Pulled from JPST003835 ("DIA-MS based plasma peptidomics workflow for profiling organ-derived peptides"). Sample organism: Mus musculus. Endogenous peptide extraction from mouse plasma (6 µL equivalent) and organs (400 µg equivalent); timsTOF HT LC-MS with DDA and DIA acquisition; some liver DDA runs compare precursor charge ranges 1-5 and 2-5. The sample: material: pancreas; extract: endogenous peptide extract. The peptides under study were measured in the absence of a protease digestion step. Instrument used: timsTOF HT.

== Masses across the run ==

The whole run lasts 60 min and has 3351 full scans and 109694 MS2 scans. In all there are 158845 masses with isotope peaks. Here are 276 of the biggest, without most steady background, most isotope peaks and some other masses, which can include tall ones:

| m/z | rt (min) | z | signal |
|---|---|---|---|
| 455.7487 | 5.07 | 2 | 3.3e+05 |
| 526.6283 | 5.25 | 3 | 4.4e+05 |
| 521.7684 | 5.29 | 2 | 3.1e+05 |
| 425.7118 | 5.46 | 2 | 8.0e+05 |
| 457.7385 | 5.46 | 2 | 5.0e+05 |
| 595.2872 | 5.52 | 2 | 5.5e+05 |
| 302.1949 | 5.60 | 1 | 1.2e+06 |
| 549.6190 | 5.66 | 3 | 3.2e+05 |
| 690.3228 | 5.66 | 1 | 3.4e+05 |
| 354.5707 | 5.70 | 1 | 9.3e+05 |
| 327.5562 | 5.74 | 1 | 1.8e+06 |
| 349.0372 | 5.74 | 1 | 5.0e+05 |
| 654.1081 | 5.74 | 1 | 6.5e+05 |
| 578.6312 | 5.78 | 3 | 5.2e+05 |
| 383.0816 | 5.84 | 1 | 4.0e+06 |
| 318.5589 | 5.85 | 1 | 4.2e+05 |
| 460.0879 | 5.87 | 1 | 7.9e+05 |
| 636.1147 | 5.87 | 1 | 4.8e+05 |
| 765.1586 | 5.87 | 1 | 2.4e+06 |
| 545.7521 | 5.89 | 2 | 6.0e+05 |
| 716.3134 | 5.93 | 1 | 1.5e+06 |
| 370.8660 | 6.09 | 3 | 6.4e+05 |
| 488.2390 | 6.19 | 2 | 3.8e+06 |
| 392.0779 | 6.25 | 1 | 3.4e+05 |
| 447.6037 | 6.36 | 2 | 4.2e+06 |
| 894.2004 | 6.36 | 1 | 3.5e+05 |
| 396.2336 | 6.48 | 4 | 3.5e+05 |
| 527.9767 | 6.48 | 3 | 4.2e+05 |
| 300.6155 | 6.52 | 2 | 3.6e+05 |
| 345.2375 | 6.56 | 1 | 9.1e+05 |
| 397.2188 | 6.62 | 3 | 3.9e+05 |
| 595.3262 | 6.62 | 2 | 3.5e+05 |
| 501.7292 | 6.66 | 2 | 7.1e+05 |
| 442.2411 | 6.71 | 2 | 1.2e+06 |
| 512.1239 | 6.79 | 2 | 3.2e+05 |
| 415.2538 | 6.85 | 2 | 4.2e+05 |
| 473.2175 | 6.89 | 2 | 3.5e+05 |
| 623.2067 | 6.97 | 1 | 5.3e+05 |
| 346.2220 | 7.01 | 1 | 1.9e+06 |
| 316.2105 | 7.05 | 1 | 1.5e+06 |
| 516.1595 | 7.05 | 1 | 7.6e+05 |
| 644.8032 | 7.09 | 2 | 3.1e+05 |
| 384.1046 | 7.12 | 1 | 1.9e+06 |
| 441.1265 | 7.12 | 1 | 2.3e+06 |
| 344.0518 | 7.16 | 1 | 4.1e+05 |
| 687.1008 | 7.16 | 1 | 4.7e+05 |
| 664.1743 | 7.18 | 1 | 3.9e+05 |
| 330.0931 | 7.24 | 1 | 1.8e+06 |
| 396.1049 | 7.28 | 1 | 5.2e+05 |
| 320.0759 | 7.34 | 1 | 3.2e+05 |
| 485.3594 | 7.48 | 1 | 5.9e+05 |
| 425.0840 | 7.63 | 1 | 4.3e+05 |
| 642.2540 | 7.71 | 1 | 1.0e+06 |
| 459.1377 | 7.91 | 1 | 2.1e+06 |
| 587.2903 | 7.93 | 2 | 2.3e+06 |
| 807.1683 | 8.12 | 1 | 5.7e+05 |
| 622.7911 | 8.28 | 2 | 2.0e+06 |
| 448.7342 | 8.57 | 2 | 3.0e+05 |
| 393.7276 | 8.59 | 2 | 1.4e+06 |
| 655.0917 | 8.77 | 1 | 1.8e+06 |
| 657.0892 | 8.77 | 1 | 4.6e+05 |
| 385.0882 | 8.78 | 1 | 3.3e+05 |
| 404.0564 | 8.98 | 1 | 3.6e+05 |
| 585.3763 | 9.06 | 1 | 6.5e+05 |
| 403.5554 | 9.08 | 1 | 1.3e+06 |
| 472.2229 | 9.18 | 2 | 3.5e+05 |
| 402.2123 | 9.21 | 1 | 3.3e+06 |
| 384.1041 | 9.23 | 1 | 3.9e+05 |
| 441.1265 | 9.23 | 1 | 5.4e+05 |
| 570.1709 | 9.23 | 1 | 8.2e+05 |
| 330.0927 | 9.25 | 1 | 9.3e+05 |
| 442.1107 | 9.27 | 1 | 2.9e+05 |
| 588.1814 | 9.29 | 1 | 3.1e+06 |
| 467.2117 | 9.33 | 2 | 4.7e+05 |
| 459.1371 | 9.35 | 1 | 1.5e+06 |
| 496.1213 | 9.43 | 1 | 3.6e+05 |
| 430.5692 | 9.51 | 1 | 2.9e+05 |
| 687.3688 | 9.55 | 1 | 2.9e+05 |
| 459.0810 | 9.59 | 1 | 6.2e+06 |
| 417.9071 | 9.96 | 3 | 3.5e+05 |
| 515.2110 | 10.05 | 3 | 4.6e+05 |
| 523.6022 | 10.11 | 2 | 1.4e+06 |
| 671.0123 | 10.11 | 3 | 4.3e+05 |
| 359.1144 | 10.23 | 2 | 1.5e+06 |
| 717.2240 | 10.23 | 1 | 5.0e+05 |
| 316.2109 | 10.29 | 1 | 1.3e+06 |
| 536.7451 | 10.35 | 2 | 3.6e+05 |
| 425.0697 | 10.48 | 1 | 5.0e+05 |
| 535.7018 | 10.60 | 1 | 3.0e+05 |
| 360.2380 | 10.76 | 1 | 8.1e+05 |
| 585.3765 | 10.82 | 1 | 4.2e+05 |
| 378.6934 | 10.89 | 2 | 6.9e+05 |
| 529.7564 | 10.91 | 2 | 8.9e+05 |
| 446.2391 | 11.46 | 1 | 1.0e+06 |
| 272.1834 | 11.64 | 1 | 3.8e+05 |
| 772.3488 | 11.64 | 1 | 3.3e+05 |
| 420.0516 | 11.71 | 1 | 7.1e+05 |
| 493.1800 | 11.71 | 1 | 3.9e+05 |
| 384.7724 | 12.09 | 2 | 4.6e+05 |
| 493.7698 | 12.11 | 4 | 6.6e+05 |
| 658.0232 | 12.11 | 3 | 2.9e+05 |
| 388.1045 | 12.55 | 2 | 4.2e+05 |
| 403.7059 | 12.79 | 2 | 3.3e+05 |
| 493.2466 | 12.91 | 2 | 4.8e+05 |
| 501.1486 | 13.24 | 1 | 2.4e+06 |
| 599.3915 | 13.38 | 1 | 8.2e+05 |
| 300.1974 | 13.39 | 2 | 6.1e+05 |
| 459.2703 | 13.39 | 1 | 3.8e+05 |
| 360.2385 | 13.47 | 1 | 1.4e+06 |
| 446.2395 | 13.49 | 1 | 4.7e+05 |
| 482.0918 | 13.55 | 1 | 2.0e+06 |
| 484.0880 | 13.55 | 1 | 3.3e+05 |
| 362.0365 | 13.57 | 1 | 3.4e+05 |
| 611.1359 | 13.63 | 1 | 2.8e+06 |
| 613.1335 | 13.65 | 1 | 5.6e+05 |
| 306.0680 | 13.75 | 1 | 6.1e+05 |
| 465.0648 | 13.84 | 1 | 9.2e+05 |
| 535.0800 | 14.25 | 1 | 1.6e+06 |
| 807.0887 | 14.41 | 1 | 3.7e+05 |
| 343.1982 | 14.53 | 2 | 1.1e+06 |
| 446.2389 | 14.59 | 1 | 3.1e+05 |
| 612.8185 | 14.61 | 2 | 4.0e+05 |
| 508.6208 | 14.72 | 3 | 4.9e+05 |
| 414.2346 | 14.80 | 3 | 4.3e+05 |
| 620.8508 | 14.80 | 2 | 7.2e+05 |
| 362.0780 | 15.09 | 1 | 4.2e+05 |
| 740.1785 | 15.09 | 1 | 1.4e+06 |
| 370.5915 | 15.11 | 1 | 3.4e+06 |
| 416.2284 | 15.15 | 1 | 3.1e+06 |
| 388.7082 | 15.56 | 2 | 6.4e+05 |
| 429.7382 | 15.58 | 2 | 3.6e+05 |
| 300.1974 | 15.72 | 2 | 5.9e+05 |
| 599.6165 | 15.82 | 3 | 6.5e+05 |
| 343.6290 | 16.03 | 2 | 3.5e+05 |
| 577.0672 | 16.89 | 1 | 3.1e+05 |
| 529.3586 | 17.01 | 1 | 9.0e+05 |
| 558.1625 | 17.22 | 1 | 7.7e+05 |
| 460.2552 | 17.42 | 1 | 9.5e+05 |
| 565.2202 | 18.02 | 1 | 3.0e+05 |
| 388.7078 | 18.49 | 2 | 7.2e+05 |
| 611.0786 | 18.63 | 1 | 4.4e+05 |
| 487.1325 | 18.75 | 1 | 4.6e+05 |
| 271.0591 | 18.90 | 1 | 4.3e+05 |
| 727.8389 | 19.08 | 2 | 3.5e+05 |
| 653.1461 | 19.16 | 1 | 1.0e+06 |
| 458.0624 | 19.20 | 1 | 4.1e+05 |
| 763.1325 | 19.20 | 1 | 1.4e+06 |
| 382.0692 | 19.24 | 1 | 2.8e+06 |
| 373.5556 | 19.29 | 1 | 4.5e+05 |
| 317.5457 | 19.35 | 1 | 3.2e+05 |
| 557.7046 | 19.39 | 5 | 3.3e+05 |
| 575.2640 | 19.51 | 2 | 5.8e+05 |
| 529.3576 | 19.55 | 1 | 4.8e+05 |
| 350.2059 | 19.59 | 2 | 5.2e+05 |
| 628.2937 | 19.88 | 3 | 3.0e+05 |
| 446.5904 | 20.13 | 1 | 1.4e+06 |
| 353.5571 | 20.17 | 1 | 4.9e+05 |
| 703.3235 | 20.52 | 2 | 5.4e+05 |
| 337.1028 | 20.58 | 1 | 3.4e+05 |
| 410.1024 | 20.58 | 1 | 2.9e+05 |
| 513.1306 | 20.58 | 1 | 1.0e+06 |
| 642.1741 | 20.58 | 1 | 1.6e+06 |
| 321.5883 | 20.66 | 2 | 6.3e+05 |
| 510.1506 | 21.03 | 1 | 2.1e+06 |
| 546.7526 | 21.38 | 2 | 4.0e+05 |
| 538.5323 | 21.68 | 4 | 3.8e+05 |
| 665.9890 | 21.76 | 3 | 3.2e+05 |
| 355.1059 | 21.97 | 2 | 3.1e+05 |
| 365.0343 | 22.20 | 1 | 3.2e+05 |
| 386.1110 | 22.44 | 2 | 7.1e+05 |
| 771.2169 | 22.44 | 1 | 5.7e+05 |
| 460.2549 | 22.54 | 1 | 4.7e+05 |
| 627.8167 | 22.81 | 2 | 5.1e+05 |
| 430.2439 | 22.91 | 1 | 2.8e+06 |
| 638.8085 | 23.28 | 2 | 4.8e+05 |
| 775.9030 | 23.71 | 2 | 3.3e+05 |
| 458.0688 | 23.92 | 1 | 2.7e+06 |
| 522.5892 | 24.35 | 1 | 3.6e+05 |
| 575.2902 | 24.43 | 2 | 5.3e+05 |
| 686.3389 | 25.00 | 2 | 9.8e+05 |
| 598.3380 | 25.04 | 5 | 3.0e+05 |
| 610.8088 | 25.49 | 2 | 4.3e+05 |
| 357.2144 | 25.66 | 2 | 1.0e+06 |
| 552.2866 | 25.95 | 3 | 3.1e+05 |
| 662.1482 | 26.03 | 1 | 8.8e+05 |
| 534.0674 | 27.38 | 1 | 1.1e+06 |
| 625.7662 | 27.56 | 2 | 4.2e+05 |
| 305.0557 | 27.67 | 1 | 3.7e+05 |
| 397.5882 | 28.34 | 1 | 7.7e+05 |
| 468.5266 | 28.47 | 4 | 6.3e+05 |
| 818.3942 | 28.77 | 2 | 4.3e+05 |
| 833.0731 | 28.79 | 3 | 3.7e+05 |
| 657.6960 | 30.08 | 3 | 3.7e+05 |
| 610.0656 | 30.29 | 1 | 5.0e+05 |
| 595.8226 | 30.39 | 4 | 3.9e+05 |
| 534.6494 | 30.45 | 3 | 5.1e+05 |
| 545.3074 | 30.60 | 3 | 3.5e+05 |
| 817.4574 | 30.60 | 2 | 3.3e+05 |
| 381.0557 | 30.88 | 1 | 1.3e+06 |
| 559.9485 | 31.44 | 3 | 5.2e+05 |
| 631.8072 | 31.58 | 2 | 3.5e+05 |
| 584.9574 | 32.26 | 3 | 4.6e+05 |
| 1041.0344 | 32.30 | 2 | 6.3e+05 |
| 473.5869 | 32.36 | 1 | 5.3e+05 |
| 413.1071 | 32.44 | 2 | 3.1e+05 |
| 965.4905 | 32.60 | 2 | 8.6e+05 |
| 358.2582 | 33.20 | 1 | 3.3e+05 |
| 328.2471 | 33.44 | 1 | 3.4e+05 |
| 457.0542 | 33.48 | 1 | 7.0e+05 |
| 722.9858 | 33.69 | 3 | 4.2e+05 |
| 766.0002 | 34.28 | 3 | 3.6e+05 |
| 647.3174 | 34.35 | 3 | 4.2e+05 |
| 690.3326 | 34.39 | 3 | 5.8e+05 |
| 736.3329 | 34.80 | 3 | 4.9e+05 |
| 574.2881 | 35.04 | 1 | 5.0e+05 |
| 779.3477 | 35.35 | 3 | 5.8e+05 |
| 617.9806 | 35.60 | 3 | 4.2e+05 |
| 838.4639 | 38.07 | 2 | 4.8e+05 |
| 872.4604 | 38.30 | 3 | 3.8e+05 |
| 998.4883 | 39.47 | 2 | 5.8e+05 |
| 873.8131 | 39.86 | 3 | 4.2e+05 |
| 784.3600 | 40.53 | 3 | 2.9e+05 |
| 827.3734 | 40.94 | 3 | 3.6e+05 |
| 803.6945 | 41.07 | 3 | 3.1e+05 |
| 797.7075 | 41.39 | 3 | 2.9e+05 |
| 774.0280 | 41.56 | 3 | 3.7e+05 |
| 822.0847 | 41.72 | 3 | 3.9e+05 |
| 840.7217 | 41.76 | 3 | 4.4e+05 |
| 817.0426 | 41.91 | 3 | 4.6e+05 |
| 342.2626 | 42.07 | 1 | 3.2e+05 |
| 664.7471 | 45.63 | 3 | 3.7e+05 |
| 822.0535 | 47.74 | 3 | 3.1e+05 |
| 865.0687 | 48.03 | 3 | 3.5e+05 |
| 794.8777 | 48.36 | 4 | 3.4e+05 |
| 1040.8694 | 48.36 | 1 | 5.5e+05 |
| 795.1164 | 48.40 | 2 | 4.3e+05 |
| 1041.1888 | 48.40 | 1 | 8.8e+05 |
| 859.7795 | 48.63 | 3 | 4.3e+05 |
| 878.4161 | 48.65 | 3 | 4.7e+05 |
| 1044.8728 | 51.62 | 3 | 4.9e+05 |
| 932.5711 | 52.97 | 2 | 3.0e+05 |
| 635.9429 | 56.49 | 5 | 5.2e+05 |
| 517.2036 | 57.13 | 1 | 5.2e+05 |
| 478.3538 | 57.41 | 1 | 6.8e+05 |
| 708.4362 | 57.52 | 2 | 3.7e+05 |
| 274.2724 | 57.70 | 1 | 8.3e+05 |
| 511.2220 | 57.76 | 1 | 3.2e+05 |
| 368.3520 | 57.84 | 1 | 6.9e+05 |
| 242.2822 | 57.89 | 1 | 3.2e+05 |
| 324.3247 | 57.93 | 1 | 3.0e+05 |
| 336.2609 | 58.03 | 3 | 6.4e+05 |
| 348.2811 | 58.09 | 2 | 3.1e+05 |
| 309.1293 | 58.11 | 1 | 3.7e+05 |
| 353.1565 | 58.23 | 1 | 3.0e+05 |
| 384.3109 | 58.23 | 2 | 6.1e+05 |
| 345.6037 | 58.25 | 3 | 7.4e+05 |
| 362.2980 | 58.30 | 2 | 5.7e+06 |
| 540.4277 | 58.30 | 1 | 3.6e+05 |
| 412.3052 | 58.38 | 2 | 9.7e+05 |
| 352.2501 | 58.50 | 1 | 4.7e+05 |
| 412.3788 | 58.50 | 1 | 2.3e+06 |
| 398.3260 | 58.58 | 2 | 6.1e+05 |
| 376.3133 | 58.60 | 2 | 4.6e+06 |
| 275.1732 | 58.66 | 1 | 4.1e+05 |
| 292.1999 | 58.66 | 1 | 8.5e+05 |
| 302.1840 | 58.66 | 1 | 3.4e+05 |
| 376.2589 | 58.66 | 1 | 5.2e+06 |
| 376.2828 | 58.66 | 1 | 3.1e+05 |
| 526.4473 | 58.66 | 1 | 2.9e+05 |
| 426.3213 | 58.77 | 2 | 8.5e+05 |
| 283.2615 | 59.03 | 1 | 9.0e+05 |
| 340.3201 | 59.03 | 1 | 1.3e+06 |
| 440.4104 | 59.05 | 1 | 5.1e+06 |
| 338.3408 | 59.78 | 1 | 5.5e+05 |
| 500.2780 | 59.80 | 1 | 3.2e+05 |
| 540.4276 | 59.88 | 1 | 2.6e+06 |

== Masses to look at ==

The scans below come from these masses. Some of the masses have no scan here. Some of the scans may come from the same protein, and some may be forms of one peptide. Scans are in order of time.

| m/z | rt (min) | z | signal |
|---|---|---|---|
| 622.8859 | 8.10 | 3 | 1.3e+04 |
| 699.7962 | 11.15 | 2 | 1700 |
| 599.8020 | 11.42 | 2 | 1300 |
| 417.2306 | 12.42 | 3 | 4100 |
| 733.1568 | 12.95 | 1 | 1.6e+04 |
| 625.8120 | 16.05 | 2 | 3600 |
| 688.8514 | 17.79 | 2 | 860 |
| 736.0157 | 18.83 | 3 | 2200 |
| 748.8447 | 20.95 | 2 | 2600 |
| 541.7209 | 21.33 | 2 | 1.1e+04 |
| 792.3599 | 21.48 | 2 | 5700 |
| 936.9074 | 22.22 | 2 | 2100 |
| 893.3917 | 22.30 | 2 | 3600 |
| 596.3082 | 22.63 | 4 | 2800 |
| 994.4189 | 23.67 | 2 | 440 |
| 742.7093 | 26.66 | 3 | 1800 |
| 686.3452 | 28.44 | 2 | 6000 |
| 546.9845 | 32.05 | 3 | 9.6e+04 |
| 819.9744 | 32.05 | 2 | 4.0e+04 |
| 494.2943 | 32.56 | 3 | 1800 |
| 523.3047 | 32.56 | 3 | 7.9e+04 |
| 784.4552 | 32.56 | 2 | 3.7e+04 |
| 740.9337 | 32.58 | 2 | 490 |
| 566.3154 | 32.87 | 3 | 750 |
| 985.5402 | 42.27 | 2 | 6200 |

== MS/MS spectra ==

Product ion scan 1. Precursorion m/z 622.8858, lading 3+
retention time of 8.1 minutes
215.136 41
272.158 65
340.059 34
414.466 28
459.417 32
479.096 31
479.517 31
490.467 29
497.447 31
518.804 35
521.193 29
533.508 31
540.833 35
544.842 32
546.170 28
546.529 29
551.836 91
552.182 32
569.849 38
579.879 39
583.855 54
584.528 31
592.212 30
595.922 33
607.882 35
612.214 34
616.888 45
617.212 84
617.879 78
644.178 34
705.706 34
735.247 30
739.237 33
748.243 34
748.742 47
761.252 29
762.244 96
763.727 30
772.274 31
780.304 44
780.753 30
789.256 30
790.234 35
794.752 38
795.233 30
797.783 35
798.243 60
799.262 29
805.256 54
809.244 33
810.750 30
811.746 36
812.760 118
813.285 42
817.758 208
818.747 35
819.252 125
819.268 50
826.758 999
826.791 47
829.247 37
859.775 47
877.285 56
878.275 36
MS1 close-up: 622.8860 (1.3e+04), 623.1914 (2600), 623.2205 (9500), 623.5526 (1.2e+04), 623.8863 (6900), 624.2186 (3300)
Peak identities: none
Assignment: unassigned

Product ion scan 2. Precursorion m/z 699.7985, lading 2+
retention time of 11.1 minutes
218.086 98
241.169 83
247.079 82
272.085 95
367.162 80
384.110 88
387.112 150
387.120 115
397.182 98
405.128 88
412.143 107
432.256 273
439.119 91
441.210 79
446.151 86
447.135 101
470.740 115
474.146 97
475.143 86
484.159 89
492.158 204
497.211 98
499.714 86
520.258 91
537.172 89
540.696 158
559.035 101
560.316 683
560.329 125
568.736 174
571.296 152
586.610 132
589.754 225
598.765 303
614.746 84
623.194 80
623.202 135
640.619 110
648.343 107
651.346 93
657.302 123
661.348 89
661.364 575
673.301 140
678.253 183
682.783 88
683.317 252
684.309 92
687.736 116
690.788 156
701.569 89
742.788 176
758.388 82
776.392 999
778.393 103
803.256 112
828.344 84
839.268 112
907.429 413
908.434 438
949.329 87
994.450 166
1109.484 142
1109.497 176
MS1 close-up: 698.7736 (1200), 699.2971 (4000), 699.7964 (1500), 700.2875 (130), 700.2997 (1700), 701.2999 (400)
Peak identities:
776.392  y8
560.316  y6
661.364  y7
908.434  y9+i
907.429  y9
598.765  y12^2
432.256  y4
589.754  y12-H2O^2
492.158  b5
690.788  prec-H2O^2
387.112  b4-H2O
1109.484  y11
623.202  b6
839.268  b8
474.146  b5-H2O
272.085  b3-H2O
405.128  b4
949.329  b10-H2O
758.388  y8-H2O
Assignment: DSSDSMDTGAGSIR - 99%

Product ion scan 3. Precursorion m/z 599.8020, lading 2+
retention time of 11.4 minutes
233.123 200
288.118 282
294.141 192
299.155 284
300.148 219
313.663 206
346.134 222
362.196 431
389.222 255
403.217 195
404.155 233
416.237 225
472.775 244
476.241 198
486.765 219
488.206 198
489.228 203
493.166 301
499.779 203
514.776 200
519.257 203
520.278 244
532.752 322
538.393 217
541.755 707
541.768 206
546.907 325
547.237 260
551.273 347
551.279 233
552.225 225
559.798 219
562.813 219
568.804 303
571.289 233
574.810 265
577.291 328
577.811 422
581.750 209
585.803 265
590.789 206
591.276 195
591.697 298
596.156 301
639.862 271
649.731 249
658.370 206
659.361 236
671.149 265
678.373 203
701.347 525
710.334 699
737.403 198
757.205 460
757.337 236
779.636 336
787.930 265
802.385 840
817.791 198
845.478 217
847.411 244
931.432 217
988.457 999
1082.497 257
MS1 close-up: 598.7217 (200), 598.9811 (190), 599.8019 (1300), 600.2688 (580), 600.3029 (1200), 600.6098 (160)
Peak identities:
988.457  y9
802.385  y7
710.334  b7
701.347  y6
551.273  y10^2
577.291  b6-H2O
532.752  b10-NH3^2
288.118  int(GET)
931.432  y8
590.789  prec-H2O^2
294.141  y5-NH3^2
Assignment: PIGETPDKENV - 95%

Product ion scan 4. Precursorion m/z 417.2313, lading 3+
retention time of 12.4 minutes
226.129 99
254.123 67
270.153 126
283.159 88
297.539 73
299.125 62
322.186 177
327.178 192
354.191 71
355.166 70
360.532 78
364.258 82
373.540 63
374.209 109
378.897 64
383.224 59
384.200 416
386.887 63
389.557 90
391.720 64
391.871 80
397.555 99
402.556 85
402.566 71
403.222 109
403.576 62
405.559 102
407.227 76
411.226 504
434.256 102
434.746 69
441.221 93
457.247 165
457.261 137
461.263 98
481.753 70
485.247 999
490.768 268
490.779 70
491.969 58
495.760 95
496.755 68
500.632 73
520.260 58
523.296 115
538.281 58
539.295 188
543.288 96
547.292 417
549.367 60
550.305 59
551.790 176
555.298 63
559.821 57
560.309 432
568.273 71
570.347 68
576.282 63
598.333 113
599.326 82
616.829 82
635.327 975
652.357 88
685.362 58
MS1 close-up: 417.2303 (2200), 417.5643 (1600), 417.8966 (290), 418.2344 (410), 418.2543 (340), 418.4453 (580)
Peak identities:
485.247  b4
635.327  y5-NH3
411.226  prec-H2O^3
560.309  y9-NH3^2
384.200  b3
490.768  y8^2
322.186  y2
270.153  b2
598.333  b5
461.263  y3-NH3
283.159  y4^2
652.357  y5
481.753  y8-H2O^2
383.224  y6^2
538.281  b9^2
685.362  b6
559.821  y9-H2O^2
Assignment: [Acetyl]-ARNTLSSRFR - 99%

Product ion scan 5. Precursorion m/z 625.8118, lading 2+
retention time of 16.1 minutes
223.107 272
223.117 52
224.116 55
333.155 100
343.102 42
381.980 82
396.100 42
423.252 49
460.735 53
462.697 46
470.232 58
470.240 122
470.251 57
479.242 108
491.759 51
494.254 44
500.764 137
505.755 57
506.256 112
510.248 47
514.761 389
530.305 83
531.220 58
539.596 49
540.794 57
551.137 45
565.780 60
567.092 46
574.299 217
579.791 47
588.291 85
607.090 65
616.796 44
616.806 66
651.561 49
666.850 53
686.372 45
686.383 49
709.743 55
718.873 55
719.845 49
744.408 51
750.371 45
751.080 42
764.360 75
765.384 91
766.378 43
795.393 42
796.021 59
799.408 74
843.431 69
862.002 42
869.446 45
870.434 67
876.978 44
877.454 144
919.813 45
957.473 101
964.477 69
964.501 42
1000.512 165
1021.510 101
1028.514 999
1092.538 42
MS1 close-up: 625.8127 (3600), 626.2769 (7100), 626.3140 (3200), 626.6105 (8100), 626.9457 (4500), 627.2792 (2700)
Peak identities:
1028.514  b12
514.761  b12^2
223.107  y2
1000.512  a12
877.454  y9
506.256  b12-NH3^2
479.242  b11^2
1021.510  y11
957.473  b11
333.155  y4-H2O
588.291  b13^2
764.360  y8
843.431  b9
964.477  y10
616.806  prec-H2O^2
470.232  b11-H2O^2
505.755  b12-H2O^2
579.791  b13-NH3^2
1092.538  y12
Assignment: TGAGSIREAGGAFG - 99%

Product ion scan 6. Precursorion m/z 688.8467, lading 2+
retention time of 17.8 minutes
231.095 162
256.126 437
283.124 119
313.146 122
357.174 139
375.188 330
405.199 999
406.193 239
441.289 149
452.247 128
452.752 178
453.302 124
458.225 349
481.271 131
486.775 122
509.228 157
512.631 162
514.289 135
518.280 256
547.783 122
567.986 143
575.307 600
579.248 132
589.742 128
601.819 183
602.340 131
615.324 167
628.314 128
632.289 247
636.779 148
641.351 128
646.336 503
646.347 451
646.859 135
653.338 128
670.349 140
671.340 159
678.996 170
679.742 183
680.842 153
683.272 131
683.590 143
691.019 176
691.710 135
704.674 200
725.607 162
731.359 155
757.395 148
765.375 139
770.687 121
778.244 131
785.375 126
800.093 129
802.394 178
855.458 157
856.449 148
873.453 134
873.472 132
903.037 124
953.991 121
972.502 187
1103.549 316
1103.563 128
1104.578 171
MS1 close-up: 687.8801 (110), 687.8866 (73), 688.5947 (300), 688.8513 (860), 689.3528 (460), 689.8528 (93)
Peak identities:
405.199  y3
575.307  y5
646.336  y6
256.126  b3-H2O
458.225  int(VTEQ)
375.188  b4
518.280  y4
632.289  b6
972.502  b10
601.819  y11^2
802.394  b8
615.324  b12^2
855.458  y8-H2O
731.359  b7
856.449  y8-NH3
357.174  b4-H2O
873.472  y8
1103.563  y10
785.375  b8-NH3
Assignment: SSVTEQVAGLKEE - 99%

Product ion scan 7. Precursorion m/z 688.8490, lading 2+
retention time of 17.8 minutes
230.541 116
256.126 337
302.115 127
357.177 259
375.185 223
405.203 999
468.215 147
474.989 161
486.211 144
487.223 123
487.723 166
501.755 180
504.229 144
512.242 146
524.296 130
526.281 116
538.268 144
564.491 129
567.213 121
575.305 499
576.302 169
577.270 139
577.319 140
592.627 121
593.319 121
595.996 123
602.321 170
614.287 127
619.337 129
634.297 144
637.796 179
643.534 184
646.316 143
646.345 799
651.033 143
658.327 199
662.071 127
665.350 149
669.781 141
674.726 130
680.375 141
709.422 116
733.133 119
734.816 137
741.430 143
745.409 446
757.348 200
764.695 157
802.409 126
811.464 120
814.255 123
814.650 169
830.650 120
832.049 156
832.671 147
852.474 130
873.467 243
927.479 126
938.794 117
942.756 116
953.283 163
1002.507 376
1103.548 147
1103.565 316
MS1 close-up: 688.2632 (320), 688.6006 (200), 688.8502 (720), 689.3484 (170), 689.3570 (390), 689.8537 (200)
The same precursor as scan 6 and at about the same time. Recurring here: that scan's b4, b8, y3, y5, y6, y8 and y10.
Peak identities:
405.203  y3
646.345  y6
575.305  y5
745.409  y7
1002.507  y9
256.126  b3-H2O
1103.565  y10
357.177  b4-H2O
873.467  y8
375.185  b4
501.755  y9^2
486.211  b5-H2O
504.229  b5
614.287  b6-H2O
802.409  b8
Assignment: SSVTEQVAGLKEE - 99%

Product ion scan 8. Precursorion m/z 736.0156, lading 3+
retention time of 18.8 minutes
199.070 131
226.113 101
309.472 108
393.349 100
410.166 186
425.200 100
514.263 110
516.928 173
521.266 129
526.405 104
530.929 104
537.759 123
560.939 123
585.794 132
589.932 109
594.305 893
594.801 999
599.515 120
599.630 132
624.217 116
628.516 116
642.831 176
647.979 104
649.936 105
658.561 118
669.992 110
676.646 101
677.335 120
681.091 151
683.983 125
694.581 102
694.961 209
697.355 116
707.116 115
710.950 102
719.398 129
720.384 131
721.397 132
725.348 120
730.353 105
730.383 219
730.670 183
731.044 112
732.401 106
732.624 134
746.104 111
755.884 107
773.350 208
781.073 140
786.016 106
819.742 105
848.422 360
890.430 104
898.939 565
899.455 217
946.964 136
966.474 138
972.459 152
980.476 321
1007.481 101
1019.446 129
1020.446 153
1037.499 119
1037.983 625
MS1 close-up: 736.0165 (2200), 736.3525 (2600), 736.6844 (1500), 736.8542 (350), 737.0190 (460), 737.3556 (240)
Peak identities:
594.801  b10^2+i
594.305  b10^2
1037.983  y18^2
898.939  b16^2
848.422  b15^2
980.476  b17^2
410.166  y3
642.831  b11^2
1020.446  y9+i
585.794  b10-NH3^2
521.266  b9-H2O^2
1019.446  y9
1037.499  b18^2
755.884  b13^2
730.353  prec-NH3^3
890.430  b16-NH3^2
425.200  b7^2
Assignment: MSKENMKLPQPPEGQTYNN - 99%

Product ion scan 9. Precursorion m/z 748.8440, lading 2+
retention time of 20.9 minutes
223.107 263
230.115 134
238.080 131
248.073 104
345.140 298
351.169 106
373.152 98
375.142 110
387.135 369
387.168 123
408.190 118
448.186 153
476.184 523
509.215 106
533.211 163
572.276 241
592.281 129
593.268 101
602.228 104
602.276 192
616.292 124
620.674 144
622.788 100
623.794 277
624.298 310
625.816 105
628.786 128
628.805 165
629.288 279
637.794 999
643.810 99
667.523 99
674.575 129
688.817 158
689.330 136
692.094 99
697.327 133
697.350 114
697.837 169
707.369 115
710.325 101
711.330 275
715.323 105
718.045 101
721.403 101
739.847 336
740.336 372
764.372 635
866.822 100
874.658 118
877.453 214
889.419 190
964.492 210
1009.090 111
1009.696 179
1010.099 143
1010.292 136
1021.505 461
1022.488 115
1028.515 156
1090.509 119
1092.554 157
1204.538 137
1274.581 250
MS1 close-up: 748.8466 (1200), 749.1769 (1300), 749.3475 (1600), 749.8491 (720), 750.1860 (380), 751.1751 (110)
Compared with scan 5, this peptide measures about 246.06 Da heavier. Shared peaks include that scan's y2, y8, y9, y10, y11 and y12. Shifted by that mass, divided by the ion's charge: scan 5's b11^2 to 602.276 (b13^2 here), b12 to 1274.581 (b14 here), b12^2 to 637.794 (b14^2 here), b13^2 to 711.330 (b15^2 here).
Peak identities:
637.794  b14^2
764.372  y8
476.184  b5
1021.505  y11
740.336  prec-NH3^2
387.135  b4-H2O
739.847  prec-H2O^2
345.140  int(DTGA)
629.288  b14-NH3^2
711.330  b15^2
223.107  y2
1274.581  b14
877.453  y9
964.492  y10
602.276  b13^2
889.419  b9
533.211  b6
1092.554  y12
448.186  a5
230.115  int(TGA)
628.786  b14-H2O^2
408.190  y5
351.169  y4
625.816  y14^2
602.228  b7-H2O
593.268  b13-H2O^2
Assignment: MDTGAGSIREAGGAFG - 99%

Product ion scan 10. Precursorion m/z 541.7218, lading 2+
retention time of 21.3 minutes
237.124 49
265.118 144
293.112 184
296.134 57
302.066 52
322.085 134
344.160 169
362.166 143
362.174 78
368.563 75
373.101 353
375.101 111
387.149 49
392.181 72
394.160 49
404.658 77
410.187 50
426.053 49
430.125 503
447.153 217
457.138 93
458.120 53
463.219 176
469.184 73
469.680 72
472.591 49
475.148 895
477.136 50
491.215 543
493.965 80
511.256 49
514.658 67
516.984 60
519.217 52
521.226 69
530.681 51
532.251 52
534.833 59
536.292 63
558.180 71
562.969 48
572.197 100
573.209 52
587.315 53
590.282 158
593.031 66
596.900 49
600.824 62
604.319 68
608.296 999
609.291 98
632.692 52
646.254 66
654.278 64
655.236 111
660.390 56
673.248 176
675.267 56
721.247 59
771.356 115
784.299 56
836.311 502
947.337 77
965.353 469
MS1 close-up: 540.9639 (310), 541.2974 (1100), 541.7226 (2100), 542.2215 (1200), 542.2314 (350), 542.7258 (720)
Peak identities: none
Assignment: no peptide assigned

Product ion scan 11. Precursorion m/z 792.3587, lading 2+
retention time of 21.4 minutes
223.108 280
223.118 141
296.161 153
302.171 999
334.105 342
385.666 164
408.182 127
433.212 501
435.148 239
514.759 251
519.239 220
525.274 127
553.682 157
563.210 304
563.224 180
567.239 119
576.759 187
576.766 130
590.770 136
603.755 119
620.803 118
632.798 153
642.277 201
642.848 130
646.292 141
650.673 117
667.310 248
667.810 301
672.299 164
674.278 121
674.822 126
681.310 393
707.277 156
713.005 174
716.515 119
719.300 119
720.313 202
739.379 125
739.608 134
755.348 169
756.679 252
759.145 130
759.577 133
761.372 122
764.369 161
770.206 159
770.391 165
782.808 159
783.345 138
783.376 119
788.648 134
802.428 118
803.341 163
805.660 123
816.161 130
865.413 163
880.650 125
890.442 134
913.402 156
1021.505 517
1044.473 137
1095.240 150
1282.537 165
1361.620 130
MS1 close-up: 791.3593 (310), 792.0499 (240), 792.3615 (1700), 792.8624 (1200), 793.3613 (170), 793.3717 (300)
Against scan 9, the neutral mass is about 87.03 Da heavier. Shared peaks include scan 9's y2, y5, y8 and y11. Shifted by that mass, divided by the ion's charge: that scan's b5 to 563.210 (b6 here), b14 to 1361.620 (b15 here), b14^2 to 681.310 (b15^2 here).
Peak identities:
1021.505  y11
681.310  b15^2
334.105  b3
563.210  b6
223.108  y2
435.148  b4
672.299  b15-H2O^2
764.369  y8
707.277  b8
783.345  prec-H2O^2
1361.620  b15
408.182  y5
674.822  y15-NH3^2
Assignment: SMDTGAGSIREAGGAFG - 90%
Probably mixed in: GEMKGSEPATYMPVS [z=2] - y3 302.171, y4 433.212, b7 719.300, y8 865.413, b12 1282.537

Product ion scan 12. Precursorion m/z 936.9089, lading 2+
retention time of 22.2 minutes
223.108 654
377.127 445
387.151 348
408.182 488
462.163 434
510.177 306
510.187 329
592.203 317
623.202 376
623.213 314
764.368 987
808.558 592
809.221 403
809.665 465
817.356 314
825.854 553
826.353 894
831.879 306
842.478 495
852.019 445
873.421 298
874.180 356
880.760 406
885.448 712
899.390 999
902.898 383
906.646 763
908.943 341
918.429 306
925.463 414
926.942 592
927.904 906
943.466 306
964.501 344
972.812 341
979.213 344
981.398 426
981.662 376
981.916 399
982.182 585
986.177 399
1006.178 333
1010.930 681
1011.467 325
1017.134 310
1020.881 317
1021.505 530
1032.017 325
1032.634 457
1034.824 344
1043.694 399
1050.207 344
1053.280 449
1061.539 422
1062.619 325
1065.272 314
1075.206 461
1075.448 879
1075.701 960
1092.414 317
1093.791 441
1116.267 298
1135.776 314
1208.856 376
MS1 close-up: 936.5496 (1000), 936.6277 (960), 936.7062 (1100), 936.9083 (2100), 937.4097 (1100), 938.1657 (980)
Compared with scan 11, this peptide measures about 289.10 Da heavier. The peaks in common include scan 11's y2, y5, y8 and y11. Moved by the same mass, divided by the ion's charge: that scan's b3 to 623.202 (b6 here), b15^2 to 825.854 (b18^2 here).
Peak identities:
899.390  b19^2
764.368  y8
927.904  prec-H2O^2
826.353  b18^2+i
223.108  y2
825.854  b18^2
1021.505  y11
408.182  y5
377.127  b4
623.202  b6
964.501  y10
817.356  b18-NH3^2
Assignment: SSDSMDTGAGSIREAGGAFG - 90%

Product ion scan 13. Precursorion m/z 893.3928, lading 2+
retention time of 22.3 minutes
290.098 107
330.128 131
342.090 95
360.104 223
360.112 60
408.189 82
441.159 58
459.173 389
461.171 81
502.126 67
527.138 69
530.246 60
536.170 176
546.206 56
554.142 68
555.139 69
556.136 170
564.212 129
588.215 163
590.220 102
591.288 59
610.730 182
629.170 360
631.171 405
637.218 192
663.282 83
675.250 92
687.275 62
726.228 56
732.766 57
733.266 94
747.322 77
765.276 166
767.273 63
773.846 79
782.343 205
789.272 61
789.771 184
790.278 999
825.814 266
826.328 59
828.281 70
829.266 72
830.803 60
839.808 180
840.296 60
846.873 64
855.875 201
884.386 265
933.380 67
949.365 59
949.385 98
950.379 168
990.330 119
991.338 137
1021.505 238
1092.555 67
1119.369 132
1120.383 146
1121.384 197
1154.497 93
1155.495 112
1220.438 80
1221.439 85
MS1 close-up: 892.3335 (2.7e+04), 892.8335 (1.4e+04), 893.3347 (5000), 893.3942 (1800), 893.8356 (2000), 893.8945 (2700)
Relative to scan 12, this peptide measures about 87.03 Da lighter. Shared peaks include that scan's y5 and y11. Moved by the same mass, divided by the ion's charge: that scan's b4 to 290.098 (b3 here), b6 to 536.170 (b5 here), b18^2 to 782.343 (b17^2 here), b19^2 to 855.875 (b18^2 here).
Peak identities:
884.386  prec-H2O^2
1021.505  y11
782.343  b17^2
855.875  b18^2
637.218  b6
536.170  b5
765.276  b8
290.098  b3
408.189  y5
1092.555  y12
846.873  b18-H2O^2
Assignment: SDSMDTGAGSIREAGGAFG - 90%

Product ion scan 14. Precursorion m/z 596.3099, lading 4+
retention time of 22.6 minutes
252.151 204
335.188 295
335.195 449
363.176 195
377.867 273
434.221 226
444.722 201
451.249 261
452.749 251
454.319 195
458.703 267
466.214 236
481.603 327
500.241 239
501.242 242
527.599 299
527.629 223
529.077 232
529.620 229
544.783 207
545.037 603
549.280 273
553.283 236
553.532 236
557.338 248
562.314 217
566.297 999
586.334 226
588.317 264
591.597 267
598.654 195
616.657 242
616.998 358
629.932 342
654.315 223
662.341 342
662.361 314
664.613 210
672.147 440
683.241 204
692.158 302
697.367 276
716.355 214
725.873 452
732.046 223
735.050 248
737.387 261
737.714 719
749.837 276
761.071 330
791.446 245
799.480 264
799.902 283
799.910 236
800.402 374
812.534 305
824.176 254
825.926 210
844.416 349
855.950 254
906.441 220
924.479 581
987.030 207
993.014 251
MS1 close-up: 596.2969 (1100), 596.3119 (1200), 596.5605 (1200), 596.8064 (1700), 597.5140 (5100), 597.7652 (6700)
Peak identities:
566.297  y9^2
924.479  y15^2
725.873  y12^2
662.341  y16^3
697.367  y11^2
377.867  y9^3
549.280  y4
737.387  y18^3
855.950  y14^2
993.014  y16^2
616.657  y15^3
553.283  y18^4
553.532  y18^4+i
654.315  b6-H2O
544.783  b10^2
363.176  int(PQH)
Assignment: TAPQHHLFGVYPSRLENYPR - 99%

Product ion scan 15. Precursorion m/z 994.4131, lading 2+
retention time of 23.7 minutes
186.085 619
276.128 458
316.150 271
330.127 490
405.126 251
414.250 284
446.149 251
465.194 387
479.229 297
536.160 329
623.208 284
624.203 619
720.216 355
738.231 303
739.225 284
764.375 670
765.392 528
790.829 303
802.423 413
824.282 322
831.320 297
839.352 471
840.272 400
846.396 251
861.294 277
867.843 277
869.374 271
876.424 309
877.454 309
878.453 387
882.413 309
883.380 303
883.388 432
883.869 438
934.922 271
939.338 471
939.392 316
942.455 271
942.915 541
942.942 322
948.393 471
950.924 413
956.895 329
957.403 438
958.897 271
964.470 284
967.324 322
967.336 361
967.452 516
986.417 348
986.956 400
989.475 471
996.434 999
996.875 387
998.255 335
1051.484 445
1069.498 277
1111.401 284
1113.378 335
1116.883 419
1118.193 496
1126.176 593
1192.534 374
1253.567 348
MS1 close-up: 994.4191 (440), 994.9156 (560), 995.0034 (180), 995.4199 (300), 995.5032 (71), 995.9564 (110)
Relative to scan 13, the neutral mass is about 202.04 Da heavier. Shifted by that mass, divided by the ion's charge: that scan's b8 to 967.336 (b10 here), b17^2 to 883.380 (b19^2 here), b18^2 to 956.895 (b20^2 here).
Peak identities:
764.375  y8
839.352  b18-NH3^2
939.338  a10
948.393  b20-NH3^2
957.403  b20^2+i
967.336  b10
720.216  b7-H2O
956.895  b20^2
877.454  y9
738.231  b7
790.829  b16^2
883.380  b19^2
479.229  y6
414.250  int(GSIR)
623.208  b6
964.470  y10
1111.401  b12
405.126  b4
Assignment: DSSDSMDTGAGSIREAGGAFG - 90%

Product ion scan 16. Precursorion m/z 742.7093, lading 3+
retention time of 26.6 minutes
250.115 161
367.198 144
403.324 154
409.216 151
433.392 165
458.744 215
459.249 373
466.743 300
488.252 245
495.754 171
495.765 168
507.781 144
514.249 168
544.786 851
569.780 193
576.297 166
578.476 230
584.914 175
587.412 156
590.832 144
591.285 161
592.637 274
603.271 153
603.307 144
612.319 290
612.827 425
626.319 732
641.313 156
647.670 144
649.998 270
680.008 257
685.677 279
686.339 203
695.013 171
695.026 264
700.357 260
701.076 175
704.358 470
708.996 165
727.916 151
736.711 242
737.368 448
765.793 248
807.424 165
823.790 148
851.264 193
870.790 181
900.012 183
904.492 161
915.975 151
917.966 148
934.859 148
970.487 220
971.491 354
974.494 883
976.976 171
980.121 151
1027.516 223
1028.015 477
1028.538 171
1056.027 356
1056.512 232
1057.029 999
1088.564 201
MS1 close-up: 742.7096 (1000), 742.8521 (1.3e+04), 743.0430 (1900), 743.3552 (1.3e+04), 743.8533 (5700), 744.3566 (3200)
Peak identities:
974.494  b17^2
544.786  b10^2
626.319  b11^2
1028.015  y17^2+i
1056.027  b18^2
971.491  b9-H2O
466.743  b8^2
488.252  y8^2
736.711  prec-H2O^3
1027.516  y17^2
1088.564  b10
569.780  y9^2
Assignment: TAPQHHLFGVYPSRLENYP - 90%

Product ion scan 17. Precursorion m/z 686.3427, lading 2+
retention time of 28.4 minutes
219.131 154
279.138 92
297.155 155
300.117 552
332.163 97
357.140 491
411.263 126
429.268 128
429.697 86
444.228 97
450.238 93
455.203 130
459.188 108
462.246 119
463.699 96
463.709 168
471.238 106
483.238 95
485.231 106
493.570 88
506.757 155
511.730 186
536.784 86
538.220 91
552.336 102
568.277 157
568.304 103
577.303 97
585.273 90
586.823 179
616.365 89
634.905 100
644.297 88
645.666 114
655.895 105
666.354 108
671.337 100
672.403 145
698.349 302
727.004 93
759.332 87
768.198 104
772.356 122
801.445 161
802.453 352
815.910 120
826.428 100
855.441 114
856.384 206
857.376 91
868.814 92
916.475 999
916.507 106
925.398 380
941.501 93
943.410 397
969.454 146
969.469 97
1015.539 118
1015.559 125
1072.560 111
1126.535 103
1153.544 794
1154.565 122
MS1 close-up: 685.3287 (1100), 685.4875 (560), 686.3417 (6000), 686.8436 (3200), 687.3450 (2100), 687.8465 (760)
Peak identities:
916.475  y8
1153.544  b11
300.117  b3
357.140  b4
943.410  b9
925.398  b9-H2O
856.384  b8
511.730  b10-H2O^2
801.445  y7
568.277  b11-H2O^2
219.131  y2
672.403  y6
429.268  y4
411.263  y4-H2O
1015.539  y9
1072.560  y10
463.699  b9-NH3^2
536.784  y10^2
Assignment: [Acetyl]-AADGVDERSPLLS - 99%

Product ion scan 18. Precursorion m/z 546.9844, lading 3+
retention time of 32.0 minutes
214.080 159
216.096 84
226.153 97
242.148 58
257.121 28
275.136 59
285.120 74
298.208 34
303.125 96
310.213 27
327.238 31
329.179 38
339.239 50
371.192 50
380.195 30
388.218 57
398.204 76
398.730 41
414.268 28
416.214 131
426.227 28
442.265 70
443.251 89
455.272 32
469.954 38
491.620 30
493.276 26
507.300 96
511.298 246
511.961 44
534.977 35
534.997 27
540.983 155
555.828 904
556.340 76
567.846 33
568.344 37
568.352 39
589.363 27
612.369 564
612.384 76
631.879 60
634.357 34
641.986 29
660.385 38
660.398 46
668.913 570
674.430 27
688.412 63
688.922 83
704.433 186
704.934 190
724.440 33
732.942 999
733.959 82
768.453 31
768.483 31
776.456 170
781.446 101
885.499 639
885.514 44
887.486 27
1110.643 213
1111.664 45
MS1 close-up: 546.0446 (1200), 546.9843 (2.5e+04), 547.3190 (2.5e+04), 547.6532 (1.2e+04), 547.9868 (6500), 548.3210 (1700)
Peak identities:
732.942  y14^2
555.828  y10^2
885.499  y8
668.913  y12^2
612.369  y11^2
1110.643  y10
704.934  y13^2+i
704.433  y13^2
776.456  y15^2
214.080  b3-H2O
540.983  prec-H2O^3
416.214  b5
226.153  int(PK)
507.300  y9^2
303.125  b4
443.251  y8^2
216.096  int(SGA)
398.204  b5-H2O
285.120  b4-H2O
275.136  a4
242.148  int(GAL)
388.218  a5
339.239  int(LPK)
660.398  y12-NH3^2
469.954  y13^3
329.179  int(SGAL)
660.385  y6
Assignment: SSGALLPKPQMRGLLA - 99%

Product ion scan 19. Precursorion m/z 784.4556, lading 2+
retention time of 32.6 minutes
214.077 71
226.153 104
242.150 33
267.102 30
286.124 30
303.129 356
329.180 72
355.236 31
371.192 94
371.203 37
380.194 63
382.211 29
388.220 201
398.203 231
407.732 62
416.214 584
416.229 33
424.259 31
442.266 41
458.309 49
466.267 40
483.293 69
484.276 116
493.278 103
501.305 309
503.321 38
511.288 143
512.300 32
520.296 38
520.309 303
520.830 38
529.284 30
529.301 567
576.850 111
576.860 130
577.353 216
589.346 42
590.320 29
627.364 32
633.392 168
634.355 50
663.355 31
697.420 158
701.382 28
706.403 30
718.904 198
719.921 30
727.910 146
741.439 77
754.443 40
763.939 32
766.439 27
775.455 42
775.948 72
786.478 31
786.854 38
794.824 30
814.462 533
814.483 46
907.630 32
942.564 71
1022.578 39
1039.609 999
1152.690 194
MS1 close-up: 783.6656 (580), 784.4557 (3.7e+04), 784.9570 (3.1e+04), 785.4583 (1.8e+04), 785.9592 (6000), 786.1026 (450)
Relative to scan 18, this peptide measures about 71.03 Da lighter. Recurring here: scan 18's b4 and b5. Shifted by that mass, divided by the ion's charge: scan 18's y6 to 589.346 (y5 here), y8 to 814.462 (y7 here), y8^2 to 407.732 (y7^2 here), y10 to 1039.609 (y9 here), y10^2 to 520.309 (y9^2 here).
Peak identities:
1039.609  y9
416.214  b5
529.301  b6
814.462  y7
303.129  b4
501.305  a6
520.309  y9^2
398.203  b5-H2O
388.220  a5
718.904  b14^2
1152.690  y10
633.392  y11^2
697.420  y13^2
511.288  b6-H2O
576.850  y10^2
226.153  int(PK)
329.180  int(SGAL)
775.948  prec-NH3^2
942.564  y8
407.732  y7^2
458.309  y4
589.346  y5
775.455  prec-H2O^2
754.443  b8
1022.578  y9-NH3
242.150  int(GAL)
355.236  int(GALL)
Assignment: SSGALLPKPQMRGLL - 99%

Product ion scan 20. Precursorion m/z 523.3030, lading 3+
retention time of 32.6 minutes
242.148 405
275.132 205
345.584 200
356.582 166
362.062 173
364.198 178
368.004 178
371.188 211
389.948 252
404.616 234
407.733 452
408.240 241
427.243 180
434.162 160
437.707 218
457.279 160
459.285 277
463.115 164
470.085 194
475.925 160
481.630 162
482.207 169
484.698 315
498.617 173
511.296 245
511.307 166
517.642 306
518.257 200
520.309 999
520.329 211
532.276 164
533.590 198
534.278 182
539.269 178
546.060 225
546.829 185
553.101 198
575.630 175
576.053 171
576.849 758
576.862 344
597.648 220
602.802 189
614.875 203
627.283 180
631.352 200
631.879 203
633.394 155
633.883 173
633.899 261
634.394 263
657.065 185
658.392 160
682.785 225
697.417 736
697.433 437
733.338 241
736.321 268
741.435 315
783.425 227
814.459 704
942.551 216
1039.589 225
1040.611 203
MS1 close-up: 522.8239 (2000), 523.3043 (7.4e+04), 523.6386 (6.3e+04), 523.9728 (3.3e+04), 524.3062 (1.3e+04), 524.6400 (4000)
The same neutral mass as scan 19, in a different charge state and at about the same time. Shared peaks include that scan's y7, y7^2, y8, y9, y9^2, y10^2, y11^2 and y13^2.
Peak identities:
520.309  y9^2
576.849  y10^2
697.417  y13^2
814.459  y7
407.733  y7^2
242.148  int(GAL)
511.296  b6-H2O
1039.589  y9
942.551  y8
633.394  y11^2
Assignment: SSGALLPKPQMRGLL - 90%

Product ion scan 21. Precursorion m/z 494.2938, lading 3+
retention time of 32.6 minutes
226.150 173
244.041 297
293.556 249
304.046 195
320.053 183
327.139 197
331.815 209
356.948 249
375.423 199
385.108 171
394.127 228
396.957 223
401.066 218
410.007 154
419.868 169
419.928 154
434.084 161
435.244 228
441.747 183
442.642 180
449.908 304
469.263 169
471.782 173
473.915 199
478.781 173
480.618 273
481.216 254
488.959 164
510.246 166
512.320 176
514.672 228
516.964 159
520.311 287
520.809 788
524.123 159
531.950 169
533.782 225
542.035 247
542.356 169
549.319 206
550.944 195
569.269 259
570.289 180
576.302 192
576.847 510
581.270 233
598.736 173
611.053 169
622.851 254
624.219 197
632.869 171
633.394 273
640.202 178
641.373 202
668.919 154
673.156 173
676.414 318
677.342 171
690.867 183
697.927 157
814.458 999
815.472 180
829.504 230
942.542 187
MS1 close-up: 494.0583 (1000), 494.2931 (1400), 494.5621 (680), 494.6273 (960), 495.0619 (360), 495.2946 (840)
Compared with scan 20, the neutral mass is about 87.03 Da lighter. Shared peaks include that scan's y7, y8, y9^2, y10^2 and y11^2.
Peak identities:
814.458  y7
576.847  y10^2
520.311  y9^2
633.394  y11^2
942.542  y8
471.782  y8^2
668.919  y12^2
Assignment: SGALLPKPQMRGLL - 90%

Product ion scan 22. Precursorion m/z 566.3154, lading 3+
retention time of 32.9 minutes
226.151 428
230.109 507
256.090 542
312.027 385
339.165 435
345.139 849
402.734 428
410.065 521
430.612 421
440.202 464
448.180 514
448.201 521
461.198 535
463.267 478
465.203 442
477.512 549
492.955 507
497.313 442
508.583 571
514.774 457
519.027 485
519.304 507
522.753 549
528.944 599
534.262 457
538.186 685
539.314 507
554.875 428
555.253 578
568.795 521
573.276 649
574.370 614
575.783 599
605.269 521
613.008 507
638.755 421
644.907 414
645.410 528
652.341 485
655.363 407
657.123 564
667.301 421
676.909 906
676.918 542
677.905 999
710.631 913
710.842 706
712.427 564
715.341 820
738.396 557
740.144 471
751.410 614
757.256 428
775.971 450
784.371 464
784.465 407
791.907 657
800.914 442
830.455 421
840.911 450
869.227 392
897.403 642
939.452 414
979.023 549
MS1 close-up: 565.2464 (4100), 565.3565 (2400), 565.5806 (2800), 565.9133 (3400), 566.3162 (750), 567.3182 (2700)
Peak identities:
676.909  y12^2
345.139  b4
712.427  y13^2
256.090  b3-H2O
645.410  y12-CH4SO^2+i
644.907  y12-CH4SO^2
784.465  y15^2
Assignment: [Acetyl]-SSGALLPKPQM[Oxidation]RGLLA - 60%

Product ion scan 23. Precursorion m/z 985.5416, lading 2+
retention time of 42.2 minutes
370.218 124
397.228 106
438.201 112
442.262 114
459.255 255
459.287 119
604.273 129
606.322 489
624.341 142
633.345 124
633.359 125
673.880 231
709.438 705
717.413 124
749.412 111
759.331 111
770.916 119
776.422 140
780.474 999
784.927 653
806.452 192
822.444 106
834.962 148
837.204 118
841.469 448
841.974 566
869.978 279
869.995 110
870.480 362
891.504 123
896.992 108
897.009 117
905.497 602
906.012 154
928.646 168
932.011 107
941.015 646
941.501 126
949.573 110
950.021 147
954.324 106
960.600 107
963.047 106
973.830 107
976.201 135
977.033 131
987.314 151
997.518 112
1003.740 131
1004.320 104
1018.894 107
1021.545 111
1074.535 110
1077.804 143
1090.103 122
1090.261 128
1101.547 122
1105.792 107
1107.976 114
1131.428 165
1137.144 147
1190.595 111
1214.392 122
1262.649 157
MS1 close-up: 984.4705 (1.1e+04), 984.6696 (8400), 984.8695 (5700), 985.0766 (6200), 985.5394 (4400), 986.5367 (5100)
Peak identities:
780.474  b8
709.438  b7
784.927  b16^2
941.015  b20^2
905.497  b19^2
841.974  b17^2+i
606.322  y7
841.469  b17^2
870.480  b18^2+i
869.978  b18^2
459.255  y6
673.880  b14-H2O^2
806.452  y9
950.021  y20^2
624.341  b13-H2O^2
776.422  b16-NH3^2
977.033  prec-NH3^2
941.501  y20-NH3^2
633.345  b13^2
1190.595  y13
896.992  b19-NH3^2
932.011  b20-H2O^2
Assignment: APARSLLAPASETVFGLGAAA - 99%

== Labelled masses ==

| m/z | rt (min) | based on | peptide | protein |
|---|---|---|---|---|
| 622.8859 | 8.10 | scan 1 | unlabelled | - |
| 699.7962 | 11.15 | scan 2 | DSSDSMDTGAGSIR | Atp5if1 |
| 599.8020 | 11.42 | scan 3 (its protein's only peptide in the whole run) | PIGETPDKENV | Rsl1d1 (rests on one peptide) |
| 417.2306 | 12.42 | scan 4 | [Acetyl]-ARNTLSSRFR | Arpc5l |
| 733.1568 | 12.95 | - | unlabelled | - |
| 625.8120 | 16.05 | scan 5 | TGAGSIREAGGAFG | Atp5if1 |
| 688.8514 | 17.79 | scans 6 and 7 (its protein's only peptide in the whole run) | SSVTEQVAGLKEE | Kcnk1 (rests on one peptide) |
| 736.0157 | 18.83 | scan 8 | MSKENMKLPQPPEGQTYNN | Ube2v2 |
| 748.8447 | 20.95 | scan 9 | MDTGAGSIREAGGAFG | Atp5if1 |
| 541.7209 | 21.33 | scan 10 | unlabelled | - |
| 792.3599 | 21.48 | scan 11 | SMDTGAGSIREAGGAFG | Atp5if1 |
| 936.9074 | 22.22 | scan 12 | SSDSMDTGAGSIREAGGAFG | Atp5if1 |
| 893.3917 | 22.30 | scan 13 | SDSMDTGAGSIREAGGAFG | Atp5if1 |
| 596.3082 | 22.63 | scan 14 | TAPQHHLFGVYPSRLENYPR | Pappa2 |
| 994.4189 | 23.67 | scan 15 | DSSDSMDTGAGSIREAGGAFG | Atp5if1 |
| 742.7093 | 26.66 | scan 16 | TAPQHHLFGVYPSRLENYP | Pappa2 |
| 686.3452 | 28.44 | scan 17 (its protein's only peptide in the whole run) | [Acetyl]-AADGVDERSPLLS | Pip4p2 (rests on one peptide) |
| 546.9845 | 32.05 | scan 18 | SSGALLPKPQMRGLLA | Cox6c |
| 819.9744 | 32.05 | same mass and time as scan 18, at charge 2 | SSGALLPKPQMRGLLA | Cox6c |
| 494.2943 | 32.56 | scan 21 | SGALLPKPQMRGLL | Cox6c |
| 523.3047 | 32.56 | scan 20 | SSGALLPKPQMRGLL | Cox6c |
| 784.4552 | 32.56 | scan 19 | SSGALLPKPQMRGLL | Cox6c |
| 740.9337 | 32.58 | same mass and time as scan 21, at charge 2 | SGALLPKPQMRGLL | Cox6c |
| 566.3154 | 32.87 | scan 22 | [Acetyl]-SSGALLPKPQM[Oxidation]RGLLA (uncertain) | Cox6c, if the peptide is right |
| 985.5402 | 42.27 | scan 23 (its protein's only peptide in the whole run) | APARSLLAPASETVFGLGAAA | Eif2ak3 (rests on one peptide) |

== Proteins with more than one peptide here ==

- Scans 2, 5, 9, 11, 12, 13 and 15: 7 peptides of ATPase inhibitor, mitochondrial (Atp5if1, O35143). These scans cover residues 28-48 of its 106 residues.
- Scans 14 and 16: 2 peptides of Pappalysin 2 (Pappa2, E9PZ87). These scans cover residues 61-80 of its 1789 residues.
- Scans 18, 19, 20 and 21: 3 peptides of Cytochrome c oxidase subunit 6C (Cox6c, Q9CPQ1). These scans cover residues 2-17 of its 76 residues. Scan 22 may belong here too.